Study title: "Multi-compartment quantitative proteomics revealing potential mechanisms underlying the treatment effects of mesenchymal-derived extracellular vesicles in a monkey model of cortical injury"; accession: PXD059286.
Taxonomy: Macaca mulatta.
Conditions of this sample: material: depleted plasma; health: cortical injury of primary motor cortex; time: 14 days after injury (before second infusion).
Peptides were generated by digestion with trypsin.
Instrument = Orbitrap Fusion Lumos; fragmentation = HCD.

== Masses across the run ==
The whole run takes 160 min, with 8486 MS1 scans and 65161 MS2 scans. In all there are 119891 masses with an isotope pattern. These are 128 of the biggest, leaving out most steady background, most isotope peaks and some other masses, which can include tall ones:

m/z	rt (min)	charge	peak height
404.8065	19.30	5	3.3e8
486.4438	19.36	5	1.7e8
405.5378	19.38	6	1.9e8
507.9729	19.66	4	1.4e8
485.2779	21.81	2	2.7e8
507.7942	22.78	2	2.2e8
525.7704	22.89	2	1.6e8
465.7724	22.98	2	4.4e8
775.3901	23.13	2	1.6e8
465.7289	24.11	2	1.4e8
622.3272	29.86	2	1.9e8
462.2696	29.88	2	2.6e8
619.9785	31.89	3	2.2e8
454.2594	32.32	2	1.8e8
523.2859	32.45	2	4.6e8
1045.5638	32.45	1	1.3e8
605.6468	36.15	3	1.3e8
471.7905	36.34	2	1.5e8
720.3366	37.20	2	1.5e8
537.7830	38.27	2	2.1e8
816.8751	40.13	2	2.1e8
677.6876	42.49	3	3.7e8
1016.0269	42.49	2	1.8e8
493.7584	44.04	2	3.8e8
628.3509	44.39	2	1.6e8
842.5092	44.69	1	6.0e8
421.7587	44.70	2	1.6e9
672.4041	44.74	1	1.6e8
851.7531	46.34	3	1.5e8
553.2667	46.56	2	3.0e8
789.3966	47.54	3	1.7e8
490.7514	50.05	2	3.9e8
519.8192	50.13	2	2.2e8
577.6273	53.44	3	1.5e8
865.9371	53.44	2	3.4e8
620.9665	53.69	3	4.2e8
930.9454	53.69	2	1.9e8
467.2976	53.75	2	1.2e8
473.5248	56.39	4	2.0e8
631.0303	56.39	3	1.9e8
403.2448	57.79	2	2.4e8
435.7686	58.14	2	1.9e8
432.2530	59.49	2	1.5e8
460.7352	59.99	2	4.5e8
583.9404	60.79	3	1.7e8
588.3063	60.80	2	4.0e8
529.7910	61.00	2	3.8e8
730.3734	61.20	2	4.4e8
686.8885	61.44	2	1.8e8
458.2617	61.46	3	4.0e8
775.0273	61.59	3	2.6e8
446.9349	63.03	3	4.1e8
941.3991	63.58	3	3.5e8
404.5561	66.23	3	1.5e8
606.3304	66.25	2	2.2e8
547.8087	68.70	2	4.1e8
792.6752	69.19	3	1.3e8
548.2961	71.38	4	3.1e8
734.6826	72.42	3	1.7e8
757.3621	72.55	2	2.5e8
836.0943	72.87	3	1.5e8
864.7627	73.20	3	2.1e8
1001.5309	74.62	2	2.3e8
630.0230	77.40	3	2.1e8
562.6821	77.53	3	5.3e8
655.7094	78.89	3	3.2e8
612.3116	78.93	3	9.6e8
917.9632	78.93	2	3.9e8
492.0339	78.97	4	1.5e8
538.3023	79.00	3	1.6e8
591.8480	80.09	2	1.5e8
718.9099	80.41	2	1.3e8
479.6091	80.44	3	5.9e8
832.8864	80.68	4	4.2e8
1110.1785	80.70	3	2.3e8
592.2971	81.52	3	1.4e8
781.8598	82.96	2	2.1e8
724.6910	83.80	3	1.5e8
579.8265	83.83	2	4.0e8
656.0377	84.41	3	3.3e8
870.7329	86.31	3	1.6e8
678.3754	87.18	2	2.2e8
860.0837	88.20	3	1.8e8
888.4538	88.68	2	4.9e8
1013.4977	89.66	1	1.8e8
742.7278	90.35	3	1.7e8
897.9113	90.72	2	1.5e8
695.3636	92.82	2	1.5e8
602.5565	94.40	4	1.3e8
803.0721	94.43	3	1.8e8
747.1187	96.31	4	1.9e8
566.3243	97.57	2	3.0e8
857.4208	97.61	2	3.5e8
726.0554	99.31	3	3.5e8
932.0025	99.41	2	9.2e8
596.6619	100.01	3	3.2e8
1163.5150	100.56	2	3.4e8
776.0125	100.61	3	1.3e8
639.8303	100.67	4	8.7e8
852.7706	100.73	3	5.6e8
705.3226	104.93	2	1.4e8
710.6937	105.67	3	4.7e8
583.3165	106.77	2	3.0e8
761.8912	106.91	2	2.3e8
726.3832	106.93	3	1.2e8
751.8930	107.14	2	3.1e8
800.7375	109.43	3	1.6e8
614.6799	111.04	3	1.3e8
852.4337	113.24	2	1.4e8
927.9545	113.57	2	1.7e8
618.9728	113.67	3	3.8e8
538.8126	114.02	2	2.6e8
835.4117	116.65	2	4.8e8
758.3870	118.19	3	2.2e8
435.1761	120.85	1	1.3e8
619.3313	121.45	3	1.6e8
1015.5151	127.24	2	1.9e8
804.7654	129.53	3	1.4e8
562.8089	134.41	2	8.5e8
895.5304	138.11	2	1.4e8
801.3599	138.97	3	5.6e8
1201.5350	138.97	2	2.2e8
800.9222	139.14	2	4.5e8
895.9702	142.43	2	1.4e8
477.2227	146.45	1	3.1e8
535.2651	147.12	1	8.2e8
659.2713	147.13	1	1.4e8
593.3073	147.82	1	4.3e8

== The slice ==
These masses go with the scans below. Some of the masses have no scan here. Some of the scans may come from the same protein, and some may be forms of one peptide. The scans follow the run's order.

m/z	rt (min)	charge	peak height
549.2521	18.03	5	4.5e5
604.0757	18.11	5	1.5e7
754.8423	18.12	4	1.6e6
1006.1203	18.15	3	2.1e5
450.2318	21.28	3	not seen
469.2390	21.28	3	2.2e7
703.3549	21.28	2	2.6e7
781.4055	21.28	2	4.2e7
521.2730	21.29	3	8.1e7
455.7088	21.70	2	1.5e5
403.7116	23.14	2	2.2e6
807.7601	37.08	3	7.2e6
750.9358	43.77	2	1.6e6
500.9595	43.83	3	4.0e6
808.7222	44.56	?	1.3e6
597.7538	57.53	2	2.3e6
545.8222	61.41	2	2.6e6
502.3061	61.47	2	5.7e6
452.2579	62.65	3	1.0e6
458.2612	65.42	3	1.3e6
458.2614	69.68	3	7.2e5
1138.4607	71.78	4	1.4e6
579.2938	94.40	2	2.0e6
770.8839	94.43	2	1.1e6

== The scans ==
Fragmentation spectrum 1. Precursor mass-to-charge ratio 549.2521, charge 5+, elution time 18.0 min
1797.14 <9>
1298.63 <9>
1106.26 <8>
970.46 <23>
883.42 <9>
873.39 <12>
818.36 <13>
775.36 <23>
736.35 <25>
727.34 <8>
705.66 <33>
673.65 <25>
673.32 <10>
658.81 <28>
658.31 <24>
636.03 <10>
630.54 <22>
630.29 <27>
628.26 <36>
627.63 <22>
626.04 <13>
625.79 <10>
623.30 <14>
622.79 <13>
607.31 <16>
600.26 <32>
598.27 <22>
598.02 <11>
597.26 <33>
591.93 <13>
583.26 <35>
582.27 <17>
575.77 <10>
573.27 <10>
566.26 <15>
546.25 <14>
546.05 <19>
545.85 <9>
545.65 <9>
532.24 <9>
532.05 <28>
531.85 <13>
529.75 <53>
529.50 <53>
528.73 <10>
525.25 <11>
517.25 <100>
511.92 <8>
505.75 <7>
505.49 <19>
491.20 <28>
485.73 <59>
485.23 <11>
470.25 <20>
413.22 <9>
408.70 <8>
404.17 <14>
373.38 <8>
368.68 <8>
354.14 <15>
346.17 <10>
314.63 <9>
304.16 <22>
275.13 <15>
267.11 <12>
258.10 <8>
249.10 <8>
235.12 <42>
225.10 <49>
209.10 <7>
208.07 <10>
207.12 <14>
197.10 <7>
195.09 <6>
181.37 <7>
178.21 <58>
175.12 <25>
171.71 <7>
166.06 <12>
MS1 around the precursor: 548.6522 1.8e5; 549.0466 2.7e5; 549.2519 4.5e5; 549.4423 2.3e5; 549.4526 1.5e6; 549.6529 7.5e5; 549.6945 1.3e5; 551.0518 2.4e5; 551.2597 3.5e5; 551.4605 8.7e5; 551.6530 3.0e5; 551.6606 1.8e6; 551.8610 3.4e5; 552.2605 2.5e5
Matched peaks:
175.12: y1
413.22: y3
470.25: y4
607.31: y5
304.16: y5^2
736.35: y6
368.68: y6^2
970.46: y8
485.73: y8^2
622.79: y10^2
658.31: y11^2
775.36: y13^2
517.25: y13^3
627.63: y16^3
673.32: y17^3
705.66: y18^3
531.85: y22^5
225.10: b2
354.14: b3
491.20: b4
628.26: b5
314.63: b5^2
528.73: b9^2
597.26: b10^2
818.36: b14^2
197.10: a2
600.26: a5
545.65: precursor-H2O^5
545.85: precursor-NH3^5
195.09: int(HG)
207.12: int(HP-CO)
209.10: int(HA)
235.12: int(HP)
249.10: int(HE-H2O)
267.11: int(HE)
275.13: int(HH)
346.17: int(HAH)
404.17: int(HEH)
566.26: int(PHGHH)
532.05: y22^5 isotope
546.05: precursor-NH3^5 isotope
546.25: precursor-NH3^5 2nd isotope
658.81: y11^2 isotope
Call: SHEHHPHGHHPHAHHPHEHGTHR
Probability: 0.99
Competing matches: none

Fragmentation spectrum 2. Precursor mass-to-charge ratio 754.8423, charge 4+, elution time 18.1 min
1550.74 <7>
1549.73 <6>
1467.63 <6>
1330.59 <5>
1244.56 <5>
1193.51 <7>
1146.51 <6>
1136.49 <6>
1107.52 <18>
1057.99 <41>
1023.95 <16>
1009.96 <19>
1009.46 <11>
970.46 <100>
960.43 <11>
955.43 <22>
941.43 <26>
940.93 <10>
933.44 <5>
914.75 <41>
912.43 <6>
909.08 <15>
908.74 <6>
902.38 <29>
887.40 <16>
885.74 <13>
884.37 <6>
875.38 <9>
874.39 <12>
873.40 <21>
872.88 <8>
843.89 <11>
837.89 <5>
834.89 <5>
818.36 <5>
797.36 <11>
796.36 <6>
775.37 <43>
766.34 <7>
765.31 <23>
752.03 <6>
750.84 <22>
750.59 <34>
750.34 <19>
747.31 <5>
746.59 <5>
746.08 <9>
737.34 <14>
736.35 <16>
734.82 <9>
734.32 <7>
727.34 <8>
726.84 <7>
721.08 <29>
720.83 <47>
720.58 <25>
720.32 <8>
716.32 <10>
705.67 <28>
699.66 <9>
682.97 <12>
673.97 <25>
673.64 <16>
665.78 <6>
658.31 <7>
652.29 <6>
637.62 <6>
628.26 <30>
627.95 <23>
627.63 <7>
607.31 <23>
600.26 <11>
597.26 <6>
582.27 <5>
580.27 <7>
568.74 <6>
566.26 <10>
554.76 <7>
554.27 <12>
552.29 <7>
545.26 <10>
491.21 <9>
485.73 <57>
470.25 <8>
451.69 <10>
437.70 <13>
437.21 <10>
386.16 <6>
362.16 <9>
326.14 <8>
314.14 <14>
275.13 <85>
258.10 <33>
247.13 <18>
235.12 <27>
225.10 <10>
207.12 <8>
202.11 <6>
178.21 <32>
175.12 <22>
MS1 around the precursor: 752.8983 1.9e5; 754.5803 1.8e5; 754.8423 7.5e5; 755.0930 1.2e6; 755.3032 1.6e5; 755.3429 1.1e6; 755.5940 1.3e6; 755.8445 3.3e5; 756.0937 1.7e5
Relative to scan 1, the neutral mass is about 274.12 Da heavier. Recurring here: scan 1's y5, y6, y8, y8^2, y11^2, y13^2, y16^3 and y18^3. Shifted by that mass, divided by the ion's charge: scan 1's b3 to 628.26 (b5 here), b4 to 765.31 (b6 here), b5 to 902.38 (b7 here), b5^2 to 451.69 (b7^2 here), b9^2 to 665.78 (b11^2 here).
Matched peaks:
175.12: y1
470.25: y4
607.31: y5
736.35: y6
873.40: y7
437.21: y7^2
970.46: y8
485.73: y8^2
1107.52: y9
554.27: y9^2
1244.56: y10
658.31: y11^2
726.84: y12^2
1549.73: y13
775.37: y13^2
843.89: y14^2
912.43: y15^2
940.93: y16^2
627.63: y16^3
1009.46: y17^2
1057.99: y18^2
705.67: y18^3
885.74: y22^3
914.75: y23^3
960.43: y24^3
720.58: y24^4
275.13: b2
362.16: b3
628.26: b5
765.31: b6
902.38: b7
451.69: b7^2
1136.49: b9
568.74: b9^2
1193.51: b10
597.26: b10^2
665.78: b11^2
1467.63: b12
734.32: b12^2
955.43: b16^2
1023.95: b17^2
682.97: b17^3
545.26: y9-H2O^2
834.89: y14-H2O^2
747.31: b6-H2O
884.37: b7-H2O
491.21: b8-H2O^2
247.13: a2
600.26: a5
750.34: precursor-H2O^4
750.59: precursor-NH3^4
207.12: int(HP-CO)
225.10: int(HS)
235.12: int(HP)
566.26: int(PHGHH)
720.83: y24^4 isotope
721.08: y24^4 2nd isotope
727.34: y12^2 isotope
734.82: b12^2 isotope
750.84: precursor-NH3^4 isotope
1009.96: y17^2 isotope
1550.74: y13 isotope
Call: HHSHEHHPHGHHPHAHHPHEHGTHR
Probability: 0.99
Competing matches: none

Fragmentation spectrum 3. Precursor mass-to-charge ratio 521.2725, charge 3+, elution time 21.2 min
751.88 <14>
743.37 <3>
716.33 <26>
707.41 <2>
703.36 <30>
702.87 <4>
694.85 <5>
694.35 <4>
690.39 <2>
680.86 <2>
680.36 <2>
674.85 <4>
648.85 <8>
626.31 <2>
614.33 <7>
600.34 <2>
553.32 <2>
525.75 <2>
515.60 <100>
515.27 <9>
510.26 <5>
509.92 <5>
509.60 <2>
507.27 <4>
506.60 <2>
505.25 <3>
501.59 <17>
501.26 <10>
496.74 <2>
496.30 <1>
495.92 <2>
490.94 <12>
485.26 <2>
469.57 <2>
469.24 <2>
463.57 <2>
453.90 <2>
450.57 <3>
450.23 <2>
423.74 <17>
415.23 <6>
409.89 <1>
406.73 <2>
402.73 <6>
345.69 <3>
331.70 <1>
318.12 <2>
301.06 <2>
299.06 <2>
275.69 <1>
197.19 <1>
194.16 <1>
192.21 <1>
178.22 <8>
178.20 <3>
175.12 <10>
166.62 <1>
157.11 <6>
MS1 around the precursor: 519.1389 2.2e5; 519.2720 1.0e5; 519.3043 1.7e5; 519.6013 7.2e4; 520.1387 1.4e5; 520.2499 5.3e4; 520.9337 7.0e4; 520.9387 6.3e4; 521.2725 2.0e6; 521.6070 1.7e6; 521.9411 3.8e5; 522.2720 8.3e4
Matched peaks:
175.12: y1
716.33: y5
505.25: y7^2
626.31: y10^2
674.85: y11^2
450.23: y11^3
703.36: y12^2
496.30: b5
553.32: b6
690.39: b7
345.69: b7^2
423.74: b8^2
614.33: b11^2
694.35: b12^2
157.11: y1-H2O
318.12: y2-NH3
496.74: y7-NH3^2
694.85: y12-NH3^2
415.23: b8-NH3^2
515.27: precursor-H2O^3
515.60: precursor-NH3^3
Call: RGPGKGHRPFHC(cam)R
Probability: 0.99
Competing matches: none

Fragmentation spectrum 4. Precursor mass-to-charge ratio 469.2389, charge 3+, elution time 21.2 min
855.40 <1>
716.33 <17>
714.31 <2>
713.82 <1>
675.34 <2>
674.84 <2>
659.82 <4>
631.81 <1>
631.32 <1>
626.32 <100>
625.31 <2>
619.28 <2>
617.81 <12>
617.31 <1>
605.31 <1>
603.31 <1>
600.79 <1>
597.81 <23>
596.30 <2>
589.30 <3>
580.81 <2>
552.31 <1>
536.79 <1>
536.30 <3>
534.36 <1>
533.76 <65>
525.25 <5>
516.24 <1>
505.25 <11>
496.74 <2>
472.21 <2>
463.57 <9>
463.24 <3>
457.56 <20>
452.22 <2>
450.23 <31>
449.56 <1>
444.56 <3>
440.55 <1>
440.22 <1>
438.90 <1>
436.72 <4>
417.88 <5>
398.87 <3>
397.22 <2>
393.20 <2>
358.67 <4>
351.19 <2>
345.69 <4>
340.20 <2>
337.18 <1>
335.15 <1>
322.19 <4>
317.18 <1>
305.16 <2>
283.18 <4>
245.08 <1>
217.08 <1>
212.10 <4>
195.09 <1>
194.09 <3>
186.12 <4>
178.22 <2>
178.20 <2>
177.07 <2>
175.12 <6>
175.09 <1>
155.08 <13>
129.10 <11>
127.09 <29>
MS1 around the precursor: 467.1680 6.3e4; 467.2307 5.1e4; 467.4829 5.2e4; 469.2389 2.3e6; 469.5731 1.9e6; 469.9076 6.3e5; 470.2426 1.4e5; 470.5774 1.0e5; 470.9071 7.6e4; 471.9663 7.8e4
Against scan 3, the neutral mass is about 156.10 Da lighter. Shared peaks include that scan's y1, y5, y7^2, y10^2, y11^2 and y11^3. Shifted by that mass, divided by the ion's charge: scan 3's b5 to 340.20 (b4 here), b6 to 397.22 (b5 here), b8^2 to 345.69 (b7^2 here).
Matched peaks:
175.12: y1
335.15: y2
472.21: y3
619.28: y4
716.33: y5
358.67: y5^2
436.72: y6^2
505.25: y7^2
533.76: y8^2
597.81: y9^2
398.87: y9^3
626.32: y10^2
417.88: y10^3
674.84: y11^2
450.23: y11^3
155.08: b2
212.10: b3
340.20: b4
397.22: b5
345.69: b7^2
855.40: y6-NH3
496.74: y7-NH3^2
525.25: y8-NH3^2
589.30: y9-NH3^2
617.81: y10-NH3^2
194.09: b3-H2O
322.19: b4-H2O
337.18: b7-NH3^2
127.09: a2
463.24: precursor-H2O^3
463.57: precursor-NH3^3
186.12: int(GK)
195.09: int(GH)
283.18: int(PGK)
351.19: int(GHR)
675.34: y11^2 isotope
Call: GPGKGHRPFHC(cam)R
Probability: 0.99
Competing matches: none

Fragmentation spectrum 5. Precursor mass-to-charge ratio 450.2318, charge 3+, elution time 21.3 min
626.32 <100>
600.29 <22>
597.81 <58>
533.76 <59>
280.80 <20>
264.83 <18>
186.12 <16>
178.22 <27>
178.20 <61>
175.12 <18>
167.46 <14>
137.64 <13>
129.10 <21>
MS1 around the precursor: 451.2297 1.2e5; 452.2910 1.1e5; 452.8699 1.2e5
Relative to scan 4, this peptide measures about 57.02 Da lighter. Shared peaks include scan 4's y1, y8^2, y9^2 and y10^2.
Matched peaks:
175.12: y1
533.76: y8^2
597.81: y9^2
626.32: y10^2
186.12: int(GK)
Call: PGKGHRPFHC(cam)R
Probability: 0.90
Competing matches: none

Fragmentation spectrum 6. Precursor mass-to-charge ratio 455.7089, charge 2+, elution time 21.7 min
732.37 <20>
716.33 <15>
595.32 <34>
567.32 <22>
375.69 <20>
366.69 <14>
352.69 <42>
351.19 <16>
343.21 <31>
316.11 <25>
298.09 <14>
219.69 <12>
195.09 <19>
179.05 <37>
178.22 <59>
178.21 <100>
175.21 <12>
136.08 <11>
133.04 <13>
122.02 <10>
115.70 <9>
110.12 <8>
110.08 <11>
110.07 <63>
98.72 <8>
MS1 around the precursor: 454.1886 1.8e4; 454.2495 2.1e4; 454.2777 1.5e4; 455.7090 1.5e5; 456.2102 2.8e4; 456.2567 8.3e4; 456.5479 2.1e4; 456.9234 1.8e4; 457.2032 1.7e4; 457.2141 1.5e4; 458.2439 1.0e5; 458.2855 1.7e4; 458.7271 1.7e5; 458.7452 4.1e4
Matched peaks:
179.05: y1
316.11: y2
716.33: y5
195.09: b2
351.19: b3
595.32: b5
732.37: b6
366.69: b6^2
298.09: y2-H2O
110.07: imm(H)
133.04: imm(C(cam))
Call: GHRPFHC(cam)
Probability: 0.90
Competing matches: none

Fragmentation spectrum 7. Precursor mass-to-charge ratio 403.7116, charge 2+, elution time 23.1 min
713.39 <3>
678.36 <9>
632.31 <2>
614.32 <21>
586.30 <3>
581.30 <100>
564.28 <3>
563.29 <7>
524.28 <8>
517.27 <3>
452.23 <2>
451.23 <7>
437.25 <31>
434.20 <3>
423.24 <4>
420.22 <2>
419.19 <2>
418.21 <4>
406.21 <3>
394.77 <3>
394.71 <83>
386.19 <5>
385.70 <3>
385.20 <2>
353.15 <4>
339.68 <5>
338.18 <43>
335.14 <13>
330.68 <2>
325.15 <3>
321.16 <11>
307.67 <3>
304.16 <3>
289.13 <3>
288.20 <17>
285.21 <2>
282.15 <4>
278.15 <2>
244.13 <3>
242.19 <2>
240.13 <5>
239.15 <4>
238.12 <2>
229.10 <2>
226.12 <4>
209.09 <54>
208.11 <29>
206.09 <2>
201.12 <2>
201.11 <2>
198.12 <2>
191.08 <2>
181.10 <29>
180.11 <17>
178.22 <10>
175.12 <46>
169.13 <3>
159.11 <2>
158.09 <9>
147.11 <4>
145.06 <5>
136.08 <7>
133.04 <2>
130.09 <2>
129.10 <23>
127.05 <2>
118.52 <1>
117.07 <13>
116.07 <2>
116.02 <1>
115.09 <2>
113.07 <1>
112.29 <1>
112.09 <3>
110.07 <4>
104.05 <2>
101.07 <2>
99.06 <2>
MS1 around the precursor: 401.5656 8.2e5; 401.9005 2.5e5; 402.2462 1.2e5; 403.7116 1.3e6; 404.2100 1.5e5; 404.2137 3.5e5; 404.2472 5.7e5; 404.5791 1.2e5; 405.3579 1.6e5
Matched peaks:
175.12: y1
338.18: y2
437.25: y3
524.28: y4
581.30: y5
678.36: y6
339.68: y6^2
226.12: b2
632.31: b6
158.09: y1-NH3
321.16: y2-NH3
420.22: y3-NH3
563.29: y5-H2O
564.28: y5-NH3
282.15: y5-H2O^2
330.68: y6-H2O^2
208.11: b2-H2O
209.09: b2-NH3
353.15: b4-NH3
451.23: b5-H2O
101.07: a1
198.12: a2
394.71: precursor-H2O^2
117.07: int(GS-CO)
127.05: int(GS-H2O)
145.06: int(GS)
244.13: int(GSV)
112.09: imm(R-NH3)
136.08: imm(Y)
Call: QPGSVYR
Probability: 0.99
Competing matches: none

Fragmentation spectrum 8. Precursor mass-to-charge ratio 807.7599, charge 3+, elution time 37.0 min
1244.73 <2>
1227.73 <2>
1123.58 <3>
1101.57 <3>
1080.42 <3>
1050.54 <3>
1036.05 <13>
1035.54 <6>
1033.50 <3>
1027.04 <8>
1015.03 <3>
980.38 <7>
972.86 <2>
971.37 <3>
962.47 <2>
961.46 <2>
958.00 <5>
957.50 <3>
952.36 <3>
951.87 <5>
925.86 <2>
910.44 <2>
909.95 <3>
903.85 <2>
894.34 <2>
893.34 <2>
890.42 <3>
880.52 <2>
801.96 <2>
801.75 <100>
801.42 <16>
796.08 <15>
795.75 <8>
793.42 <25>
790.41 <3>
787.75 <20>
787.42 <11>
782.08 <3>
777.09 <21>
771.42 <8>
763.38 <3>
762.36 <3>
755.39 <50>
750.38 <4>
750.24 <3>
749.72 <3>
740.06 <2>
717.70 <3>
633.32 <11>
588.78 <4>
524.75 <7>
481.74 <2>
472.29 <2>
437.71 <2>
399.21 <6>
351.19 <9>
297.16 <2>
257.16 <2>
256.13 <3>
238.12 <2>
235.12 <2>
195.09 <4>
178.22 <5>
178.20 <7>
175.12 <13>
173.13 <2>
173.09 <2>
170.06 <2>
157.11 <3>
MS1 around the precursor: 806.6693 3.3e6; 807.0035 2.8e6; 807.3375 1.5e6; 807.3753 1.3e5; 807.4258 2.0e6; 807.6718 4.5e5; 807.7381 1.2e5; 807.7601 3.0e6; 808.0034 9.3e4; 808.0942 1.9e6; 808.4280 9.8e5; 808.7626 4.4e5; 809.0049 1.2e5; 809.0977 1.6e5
Matched peaks:
175.12: y1
472.29: y4
1035.54: y17^2
195.09: b2
351.19: b3
524.75: b8^2
588.78: b9^2
1123.58: b19^2
157.11: y1-H2O
1027.04: y17-NH3^2
801.42: precursor-H2O^3
801.75: precursor-NH3^3
1036.05: y17^2 isotope
Call: GHRPFHC(cam)RQPGSVYRLPSLR selected as M+1
Probability: 0.80
Competing matches: none of these (0.20)

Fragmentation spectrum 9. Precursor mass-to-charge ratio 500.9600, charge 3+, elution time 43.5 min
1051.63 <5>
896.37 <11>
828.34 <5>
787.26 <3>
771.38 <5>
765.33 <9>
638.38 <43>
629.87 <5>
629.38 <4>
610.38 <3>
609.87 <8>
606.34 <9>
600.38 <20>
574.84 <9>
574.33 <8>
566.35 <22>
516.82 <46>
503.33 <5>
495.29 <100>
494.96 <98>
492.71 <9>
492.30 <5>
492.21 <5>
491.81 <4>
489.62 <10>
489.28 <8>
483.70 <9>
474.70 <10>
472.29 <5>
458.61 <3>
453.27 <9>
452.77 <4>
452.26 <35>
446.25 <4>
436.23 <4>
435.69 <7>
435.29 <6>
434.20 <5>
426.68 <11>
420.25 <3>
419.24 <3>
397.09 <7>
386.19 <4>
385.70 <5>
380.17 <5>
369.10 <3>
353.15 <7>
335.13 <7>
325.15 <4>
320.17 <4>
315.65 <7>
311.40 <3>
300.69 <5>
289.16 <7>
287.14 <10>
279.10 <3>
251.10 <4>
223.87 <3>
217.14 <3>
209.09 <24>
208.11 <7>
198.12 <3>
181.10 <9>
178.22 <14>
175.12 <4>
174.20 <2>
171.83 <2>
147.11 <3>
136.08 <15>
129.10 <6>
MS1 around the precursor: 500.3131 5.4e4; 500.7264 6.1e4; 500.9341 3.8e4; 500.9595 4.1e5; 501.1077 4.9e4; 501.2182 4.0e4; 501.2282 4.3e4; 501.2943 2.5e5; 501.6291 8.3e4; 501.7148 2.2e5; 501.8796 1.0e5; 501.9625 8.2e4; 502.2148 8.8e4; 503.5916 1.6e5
Matched peaks:
147.11: y1
503.33: y4
600.38: y5
300.69: y5^2
435.29: y7^2
516.82: y8^2
566.35: y9^2
609.87: y10^2
638.38: y11^2
129.10: y1-H2O
629.38: y11-H2O^2
629.87: y11-NH3^2
208.11: b2-H2O
209.09: b2-NH3
353.15: b4-NH3
771.38: b7-NH3
385.70: b7-H2O^2
386.19: b7-NH3^2
198.12: a2
494.96: precursor-H2O^3
320.17: int(YR)
419.24: int(VYR)
136.08: imm(Y)
495.29: precursor-H2O^3 isotope
Call: QPGSVYRLPSLRK
Probability: 0.99
Competing matches: none

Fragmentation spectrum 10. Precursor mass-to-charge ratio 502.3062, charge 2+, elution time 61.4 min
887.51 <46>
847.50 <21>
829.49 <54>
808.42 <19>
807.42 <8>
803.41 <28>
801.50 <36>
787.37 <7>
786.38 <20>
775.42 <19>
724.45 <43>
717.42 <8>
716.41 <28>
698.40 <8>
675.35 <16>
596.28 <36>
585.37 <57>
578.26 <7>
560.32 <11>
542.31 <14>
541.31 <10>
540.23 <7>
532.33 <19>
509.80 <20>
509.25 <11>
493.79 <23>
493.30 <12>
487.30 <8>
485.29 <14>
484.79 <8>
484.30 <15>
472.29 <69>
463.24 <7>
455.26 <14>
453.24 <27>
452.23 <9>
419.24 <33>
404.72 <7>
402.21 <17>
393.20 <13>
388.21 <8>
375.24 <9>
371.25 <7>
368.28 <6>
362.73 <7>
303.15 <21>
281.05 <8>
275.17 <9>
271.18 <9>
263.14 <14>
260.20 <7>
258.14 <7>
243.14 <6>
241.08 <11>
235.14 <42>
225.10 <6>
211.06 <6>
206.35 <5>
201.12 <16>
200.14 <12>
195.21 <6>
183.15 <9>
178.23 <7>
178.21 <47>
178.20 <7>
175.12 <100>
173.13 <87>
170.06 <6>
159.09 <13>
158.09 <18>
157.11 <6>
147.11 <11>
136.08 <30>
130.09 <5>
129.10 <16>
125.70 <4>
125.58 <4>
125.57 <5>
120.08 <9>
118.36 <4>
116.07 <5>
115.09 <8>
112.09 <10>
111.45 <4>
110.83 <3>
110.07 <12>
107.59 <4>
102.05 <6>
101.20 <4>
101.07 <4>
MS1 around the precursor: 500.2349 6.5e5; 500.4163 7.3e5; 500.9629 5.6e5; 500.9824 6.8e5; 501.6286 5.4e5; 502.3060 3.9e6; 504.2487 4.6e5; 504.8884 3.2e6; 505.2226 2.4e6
Matched peaks:
175.12: y1
375.24: y3
472.29: y4
585.37: y5
263.14: b2
419.24: b3
532.33: b4
716.41: b6
829.49: b7
157.11: y1-H2O
158.09: y1-NH3
271.18: y2-NH3
455.26: y4-NH3
724.45: y6-NH3
362.73: y6-NH3^2
887.51: y7-NH3
402.21: b3-NH3
698.40: b6-H2O
235.14: a2
801.50: a7
493.30: precursor-H2O^2
493.79: precursor-NH3^2
173.13: int(SL-CO)
201.12: int(SL)
112.09: imm(R-NH3)
136.08: imm(Y)
Call: VYRLPSLR
Probability: 0.99
Competing matches: none

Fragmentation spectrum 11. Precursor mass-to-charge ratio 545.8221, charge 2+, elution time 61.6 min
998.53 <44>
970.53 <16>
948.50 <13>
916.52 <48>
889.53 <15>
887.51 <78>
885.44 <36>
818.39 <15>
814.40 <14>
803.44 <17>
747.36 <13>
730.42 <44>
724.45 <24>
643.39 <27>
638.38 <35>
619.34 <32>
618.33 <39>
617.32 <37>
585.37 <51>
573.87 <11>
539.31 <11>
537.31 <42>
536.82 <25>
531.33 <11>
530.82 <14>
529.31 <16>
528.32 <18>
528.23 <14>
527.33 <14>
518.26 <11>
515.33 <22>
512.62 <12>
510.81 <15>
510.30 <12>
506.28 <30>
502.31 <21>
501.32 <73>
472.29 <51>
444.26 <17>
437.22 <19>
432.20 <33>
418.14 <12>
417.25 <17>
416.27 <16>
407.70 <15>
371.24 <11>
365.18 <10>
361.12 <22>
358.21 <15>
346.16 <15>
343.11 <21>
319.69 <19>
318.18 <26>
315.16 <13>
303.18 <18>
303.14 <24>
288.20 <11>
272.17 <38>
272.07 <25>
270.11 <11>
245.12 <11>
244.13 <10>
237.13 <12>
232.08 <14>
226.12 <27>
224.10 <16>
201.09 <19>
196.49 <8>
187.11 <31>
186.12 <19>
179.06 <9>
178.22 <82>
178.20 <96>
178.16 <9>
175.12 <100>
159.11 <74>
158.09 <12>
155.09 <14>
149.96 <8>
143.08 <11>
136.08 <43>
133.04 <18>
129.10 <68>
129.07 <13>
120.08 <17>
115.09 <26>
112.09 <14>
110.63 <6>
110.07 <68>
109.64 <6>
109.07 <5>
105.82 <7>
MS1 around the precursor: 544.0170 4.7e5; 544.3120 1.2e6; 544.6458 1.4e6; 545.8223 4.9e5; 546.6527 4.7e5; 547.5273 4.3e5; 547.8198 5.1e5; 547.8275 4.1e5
Against scan 10, this peptide measures about 87.03 Da heavier. Recurring here: scan 10's y1, y4 and y5. Moved by the same mass: scan 10's b3 to 506.28 (b4 here), b4 to 619.34 (b5 here), b6 to 803.44 (b7 here), b7 to 916.52 (b8 here).
Matched peaks:
175.12: y1
288.20: y2
472.29: y4
585.37: y5
371.24: y6^2
502.31: y8^2
187.11: b2
506.28: b4
619.34: b5
803.44: b7
916.52: b8
158.09: y1-NH3
358.21: y3-NH3
724.45: y6-NH3
887.51: y7-NH3
444.26: y7-NH3^2
245.12: b4-NH3^2
159.11: a2
536.82: precursor-H2O^2
537.31: precursor-NH3^2
112.09: imm(R-NH3)
136.08: imm(Y)
Call: SVYRLPSLR
Probability: 0.99
Competing matches: none

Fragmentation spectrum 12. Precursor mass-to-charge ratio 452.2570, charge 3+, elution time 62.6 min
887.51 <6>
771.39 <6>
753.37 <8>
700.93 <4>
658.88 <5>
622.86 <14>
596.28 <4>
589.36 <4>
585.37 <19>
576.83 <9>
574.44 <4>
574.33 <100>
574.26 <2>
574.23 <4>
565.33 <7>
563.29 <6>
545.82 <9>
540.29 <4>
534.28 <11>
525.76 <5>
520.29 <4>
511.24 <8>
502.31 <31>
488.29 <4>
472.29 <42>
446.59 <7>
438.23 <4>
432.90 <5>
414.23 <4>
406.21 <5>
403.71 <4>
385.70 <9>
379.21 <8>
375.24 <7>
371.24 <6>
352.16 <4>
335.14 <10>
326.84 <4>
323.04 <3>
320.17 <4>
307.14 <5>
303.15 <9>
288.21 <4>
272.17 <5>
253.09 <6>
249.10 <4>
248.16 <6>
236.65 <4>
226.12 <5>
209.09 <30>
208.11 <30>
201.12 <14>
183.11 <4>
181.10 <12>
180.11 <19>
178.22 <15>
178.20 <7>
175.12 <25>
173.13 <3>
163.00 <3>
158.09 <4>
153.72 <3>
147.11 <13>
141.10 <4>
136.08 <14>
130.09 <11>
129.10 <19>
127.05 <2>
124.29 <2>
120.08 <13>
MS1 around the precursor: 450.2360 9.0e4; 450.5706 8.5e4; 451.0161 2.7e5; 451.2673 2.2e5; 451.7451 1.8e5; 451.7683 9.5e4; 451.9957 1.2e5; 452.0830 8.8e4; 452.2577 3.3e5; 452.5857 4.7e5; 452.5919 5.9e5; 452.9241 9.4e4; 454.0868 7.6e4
Matched peaks: no ion series assigned
Call: none found

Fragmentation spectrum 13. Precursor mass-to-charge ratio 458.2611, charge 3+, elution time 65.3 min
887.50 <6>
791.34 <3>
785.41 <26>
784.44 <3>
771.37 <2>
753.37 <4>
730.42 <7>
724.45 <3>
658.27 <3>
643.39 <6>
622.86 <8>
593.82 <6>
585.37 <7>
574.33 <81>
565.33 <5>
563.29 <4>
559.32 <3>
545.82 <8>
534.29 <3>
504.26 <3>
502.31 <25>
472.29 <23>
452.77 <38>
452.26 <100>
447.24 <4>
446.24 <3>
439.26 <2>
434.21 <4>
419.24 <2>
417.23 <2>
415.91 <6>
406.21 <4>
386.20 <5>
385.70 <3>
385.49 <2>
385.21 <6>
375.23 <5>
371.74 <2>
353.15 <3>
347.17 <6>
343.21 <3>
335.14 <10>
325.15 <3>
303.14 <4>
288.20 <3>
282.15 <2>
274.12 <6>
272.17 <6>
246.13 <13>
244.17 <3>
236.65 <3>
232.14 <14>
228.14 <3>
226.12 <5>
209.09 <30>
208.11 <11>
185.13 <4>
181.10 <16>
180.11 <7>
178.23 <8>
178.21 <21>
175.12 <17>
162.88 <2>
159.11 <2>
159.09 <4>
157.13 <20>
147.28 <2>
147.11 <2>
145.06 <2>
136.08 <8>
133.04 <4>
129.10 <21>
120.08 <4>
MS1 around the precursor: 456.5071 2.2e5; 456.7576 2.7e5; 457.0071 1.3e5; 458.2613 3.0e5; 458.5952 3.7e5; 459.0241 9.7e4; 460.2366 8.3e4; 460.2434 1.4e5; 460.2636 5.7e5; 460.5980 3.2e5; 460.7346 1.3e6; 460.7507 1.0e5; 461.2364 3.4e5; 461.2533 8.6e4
Compared with scan 9, this peptide measures about 128.10 Da lighter. Shifted by that mass, divided by the ion's charge: scan 9's y4 to 375.23 (y3 here), y5 to 472.29 (y4 here), y5^2 to 236.65 (y4^2 here), y8^2 to 452.77 (y7^2 here), y9^2 to 502.31 (y8^2 here).
Matched peaks:
175.12: y1
288.20: y2
375.23: y3
472.29: y4
236.65: y4^2
585.37: y5
452.77: y7^2
502.31: y8^2
545.82: y9^2
574.33: y10^2
622.86: y11^2
226.12: b2
228.14: y4-NH3^2
724.45: y6-NH3
887.50: y7-NH3
565.33: y10-H2O^2
208.11: b2-H2O
209.09: b2-NH3
385.70: b7-H2O^2
534.29: b10-H2O^2
452.26: precursor-H2O^3
145.06: int(GS)
419.24: int(VYR)
136.08: imm(Y)
Call: QPGSVYRLPSLR
Probability: 0.99
Competing matches: none

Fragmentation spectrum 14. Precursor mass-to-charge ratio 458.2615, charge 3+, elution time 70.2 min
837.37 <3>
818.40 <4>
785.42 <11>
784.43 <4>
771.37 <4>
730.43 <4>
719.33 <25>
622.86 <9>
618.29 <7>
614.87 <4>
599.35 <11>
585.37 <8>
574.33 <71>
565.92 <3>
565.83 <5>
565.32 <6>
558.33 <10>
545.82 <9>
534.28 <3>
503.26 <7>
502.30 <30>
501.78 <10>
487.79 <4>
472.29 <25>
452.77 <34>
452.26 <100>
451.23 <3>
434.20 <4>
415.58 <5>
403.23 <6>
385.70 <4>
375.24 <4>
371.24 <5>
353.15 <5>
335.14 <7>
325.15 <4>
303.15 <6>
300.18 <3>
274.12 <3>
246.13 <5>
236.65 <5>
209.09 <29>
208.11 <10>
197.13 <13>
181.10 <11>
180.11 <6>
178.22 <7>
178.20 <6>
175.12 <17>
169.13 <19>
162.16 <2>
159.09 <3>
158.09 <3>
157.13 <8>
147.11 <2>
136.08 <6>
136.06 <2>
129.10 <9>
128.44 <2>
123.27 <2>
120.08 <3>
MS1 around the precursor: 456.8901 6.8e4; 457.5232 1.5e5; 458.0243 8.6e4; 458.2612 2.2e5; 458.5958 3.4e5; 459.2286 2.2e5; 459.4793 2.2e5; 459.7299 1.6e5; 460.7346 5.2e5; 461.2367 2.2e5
Same precursor as scan 13, but 5 min later. Shared peaks include that scan's y4, y4^2, y5, y7^2, y8^2, y9^2, y10^2 and y11^2.
Matched peaks:
175.12: y1
375.24: y3
472.29: y4
236.65: y4^2
585.37: y5
371.24: y6^2
452.77: y7^2
502.30: y8^2
545.82: y9^2
574.33: y10^2
622.86: y11^2
415.58: y11^3
158.09: y1-NH3
565.32: y10-H2O^2
208.11: b2-H2O
209.09: b2-NH3
353.15: b4-NH3
451.23: b5-H2O
771.37: b7-NH3
385.70: b7-H2O^2
534.28: b10-H2O^2
452.26: precursor-H2O^3
136.08: imm(Y)
Call: QPGSVYRLPSLR
Probability: 0.99
Competing matches: none

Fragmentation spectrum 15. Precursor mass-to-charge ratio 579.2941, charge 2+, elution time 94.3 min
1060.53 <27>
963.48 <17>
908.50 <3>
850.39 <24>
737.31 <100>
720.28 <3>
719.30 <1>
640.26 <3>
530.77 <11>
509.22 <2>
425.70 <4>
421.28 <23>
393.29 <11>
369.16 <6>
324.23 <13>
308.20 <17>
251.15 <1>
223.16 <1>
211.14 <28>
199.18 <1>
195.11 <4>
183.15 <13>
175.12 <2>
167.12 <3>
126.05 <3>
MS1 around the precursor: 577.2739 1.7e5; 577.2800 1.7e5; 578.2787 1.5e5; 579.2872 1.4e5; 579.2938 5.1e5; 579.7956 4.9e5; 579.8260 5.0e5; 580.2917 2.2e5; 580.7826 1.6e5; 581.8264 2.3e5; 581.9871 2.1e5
Matched peaks:
175.12: y1
509.22: y4
640.26: y5
737.31: y6
369.16: y6^2
850.39: y7
425.70: y7^2
963.48: y8
1060.53: y9
530.77: y9^2
195.11: b2
308.20: b3
421.28: b4
719.30: y6-H2O
720.28: y6-NH3
167.12: a2
393.29: a4
183.15: int(PL-CO)
211.14: int(PL)
324.23: int(PLL)
Call: PPLLPMSC(cam)SR
Probability: 0.99
Competing matches: none

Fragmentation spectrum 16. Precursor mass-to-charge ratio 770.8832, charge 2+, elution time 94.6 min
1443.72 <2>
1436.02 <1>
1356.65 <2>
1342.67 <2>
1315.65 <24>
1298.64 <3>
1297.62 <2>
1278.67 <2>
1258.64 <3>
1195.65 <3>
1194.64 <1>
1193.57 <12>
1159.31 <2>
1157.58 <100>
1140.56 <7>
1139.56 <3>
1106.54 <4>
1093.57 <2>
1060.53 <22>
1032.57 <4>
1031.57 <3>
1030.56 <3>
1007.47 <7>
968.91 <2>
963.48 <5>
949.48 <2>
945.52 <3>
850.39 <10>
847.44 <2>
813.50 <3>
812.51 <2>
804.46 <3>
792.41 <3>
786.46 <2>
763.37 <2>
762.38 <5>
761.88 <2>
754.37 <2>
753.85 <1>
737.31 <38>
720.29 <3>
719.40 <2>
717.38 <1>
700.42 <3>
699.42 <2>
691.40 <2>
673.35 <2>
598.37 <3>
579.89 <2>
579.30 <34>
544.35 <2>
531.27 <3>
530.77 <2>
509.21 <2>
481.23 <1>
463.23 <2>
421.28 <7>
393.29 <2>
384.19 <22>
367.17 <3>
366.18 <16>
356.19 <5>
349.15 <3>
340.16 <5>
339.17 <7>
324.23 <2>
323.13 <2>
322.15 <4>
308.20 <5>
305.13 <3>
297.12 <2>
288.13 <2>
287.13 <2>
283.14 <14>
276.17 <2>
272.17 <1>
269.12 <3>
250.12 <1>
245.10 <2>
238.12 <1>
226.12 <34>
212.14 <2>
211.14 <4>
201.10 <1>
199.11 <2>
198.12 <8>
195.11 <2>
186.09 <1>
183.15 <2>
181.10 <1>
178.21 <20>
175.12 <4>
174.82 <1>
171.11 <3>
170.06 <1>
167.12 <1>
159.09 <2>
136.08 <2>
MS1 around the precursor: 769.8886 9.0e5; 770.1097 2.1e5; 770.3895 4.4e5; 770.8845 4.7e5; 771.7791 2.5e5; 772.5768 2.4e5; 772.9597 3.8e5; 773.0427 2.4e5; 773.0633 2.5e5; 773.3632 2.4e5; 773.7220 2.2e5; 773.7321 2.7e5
Compared with scan 15, this peptide measures about 383.18 Da heavier. The two peak together, so the shorter may have broken off the longer in the ion source. The peaks in common include that scan's y1, y4, y6, y7, y8, y9 and y9^2. Moved by the same mass: that scan's b4 to 804.46 (b8 here).
Matched peaks:
175.12: y1
509.21: y4
737.31: y6
850.39: y7
963.48: y8
1060.53: y9
530.77: y9^2
1157.58: y10
579.30: y10^2
1258.64: y11
1315.65: y12
226.12: b2
283.14: b3
384.19: b4
804.46: b8
720.29: y6-NH3
1139.56: y10-H2O
1140.56: y10-NH3
366.18: b4-H2O
463.23: b5-H2O
786.46: b8-H2O
198.12: a2
356.19: a4
761.88: precursor-H2O^2
762.38: precursor-NH3^2
167.12: int(PP-CO)
171.11: int(TP-CO)
181.10: int(TP-H2O)
183.15: int(PL-CO)
186.09: int(QG)
195.11: int(PP)
199.11: int(TP)
211.14: int(PL)
269.12: int(QGT-H2O)
287.13: int(QGT)
308.20: int(PPL)
324.23: int(PLL)
421.28: int(PPLL)
Call: PQGTPPLLPMSC(cam)SR
Probability: 0.99
Competing matches: none

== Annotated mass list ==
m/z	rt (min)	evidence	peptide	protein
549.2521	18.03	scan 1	SHEHHPHGHHPHAHHPHEHGTHR	Histidine-rich glycoprotein (G7MJ28)
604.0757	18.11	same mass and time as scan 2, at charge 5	HHSHEHHPHGHHPHAHHPHEHGTHR	Histidine-rich glycoprotein (G7MJ28)
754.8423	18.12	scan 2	HHSHEHHPHGHHPHAHHPHEHGTHR	Histidine-rich glycoprotein (G7MJ28)
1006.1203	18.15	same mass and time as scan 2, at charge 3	HHSHEHHPHGHHPHAHHPHEHGTHR	Histidine-rich glycoprotein (G7MJ28)
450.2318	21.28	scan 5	PGKGHRPFHC(cam)R	Histidine-rich glycoprotein (G7MJ28)
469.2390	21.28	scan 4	GPGKGHRPFHC(cam)R	Histidine-rich glycoprotein (G7MJ28)
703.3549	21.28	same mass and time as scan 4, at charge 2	GPGKGHRPFHC(cam)R	Histidine-rich glycoprotein (G7MJ28)
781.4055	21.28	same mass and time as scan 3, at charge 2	RGPGKGHRPFHC(cam)R	Histidine-rich glycoprotein (G7MJ28)
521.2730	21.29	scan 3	RGPGKGHRPFHC(cam)R	Histidine-rich glycoprotein (G7MJ28)
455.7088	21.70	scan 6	GHRPFHC(cam)	Histidine-rich glycoprotein (G7MJ28)
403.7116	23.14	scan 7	QPGSVYR	Histidine-rich glycoprotein (G7MJ28)
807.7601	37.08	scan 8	GHRPFHC(cam)RQPGSVYRLPSLR selected as M+1 (uncertain)	Histidine-rich glycoprotein (G7MJ28), if the peptide is right
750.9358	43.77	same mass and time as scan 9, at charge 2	QPGSVYRLPSLRK	Histidine-rich glycoprotein (G7MJ28)
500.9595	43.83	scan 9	QPGSVYRLPSLRK	Histidine-rich glycoprotein (G7MJ28)
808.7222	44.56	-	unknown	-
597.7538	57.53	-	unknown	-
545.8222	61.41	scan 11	SVYRLPSLR	Histidine-rich glycoprotein (G7MJ28)
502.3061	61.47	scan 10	VYRLPSLR	Histidine-rich glycoprotein (G7MJ28)
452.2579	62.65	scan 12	unknown	-
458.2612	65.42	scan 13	QPGSVYRLPSLR	Histidine-rich glycoprotein (G7MJ28)
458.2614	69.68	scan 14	QPGSVYRLPSLR	Histidine-rich glycoprotein (G7MJ28)
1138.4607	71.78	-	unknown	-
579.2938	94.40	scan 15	PPLLPMSC(cam)SR	Histidine-rich glycoprotein (G7MJ28)
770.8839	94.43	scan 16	PQGTPPLLPMSC(cam)SR	Histidine-rich glycoprotein (G7MJ28)

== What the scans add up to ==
- Scans 1, 2, 3, 4, 5, 6, 7, 9, 10, 11, 13, 14, 15 and 16: 13 peptides of Histidine-rich glycoprotein (EGK_11809, G7MJ28). These scans cover residues 314-327, 354-378 and 436-461 of its 520 residues. Scan 8 may belong here too.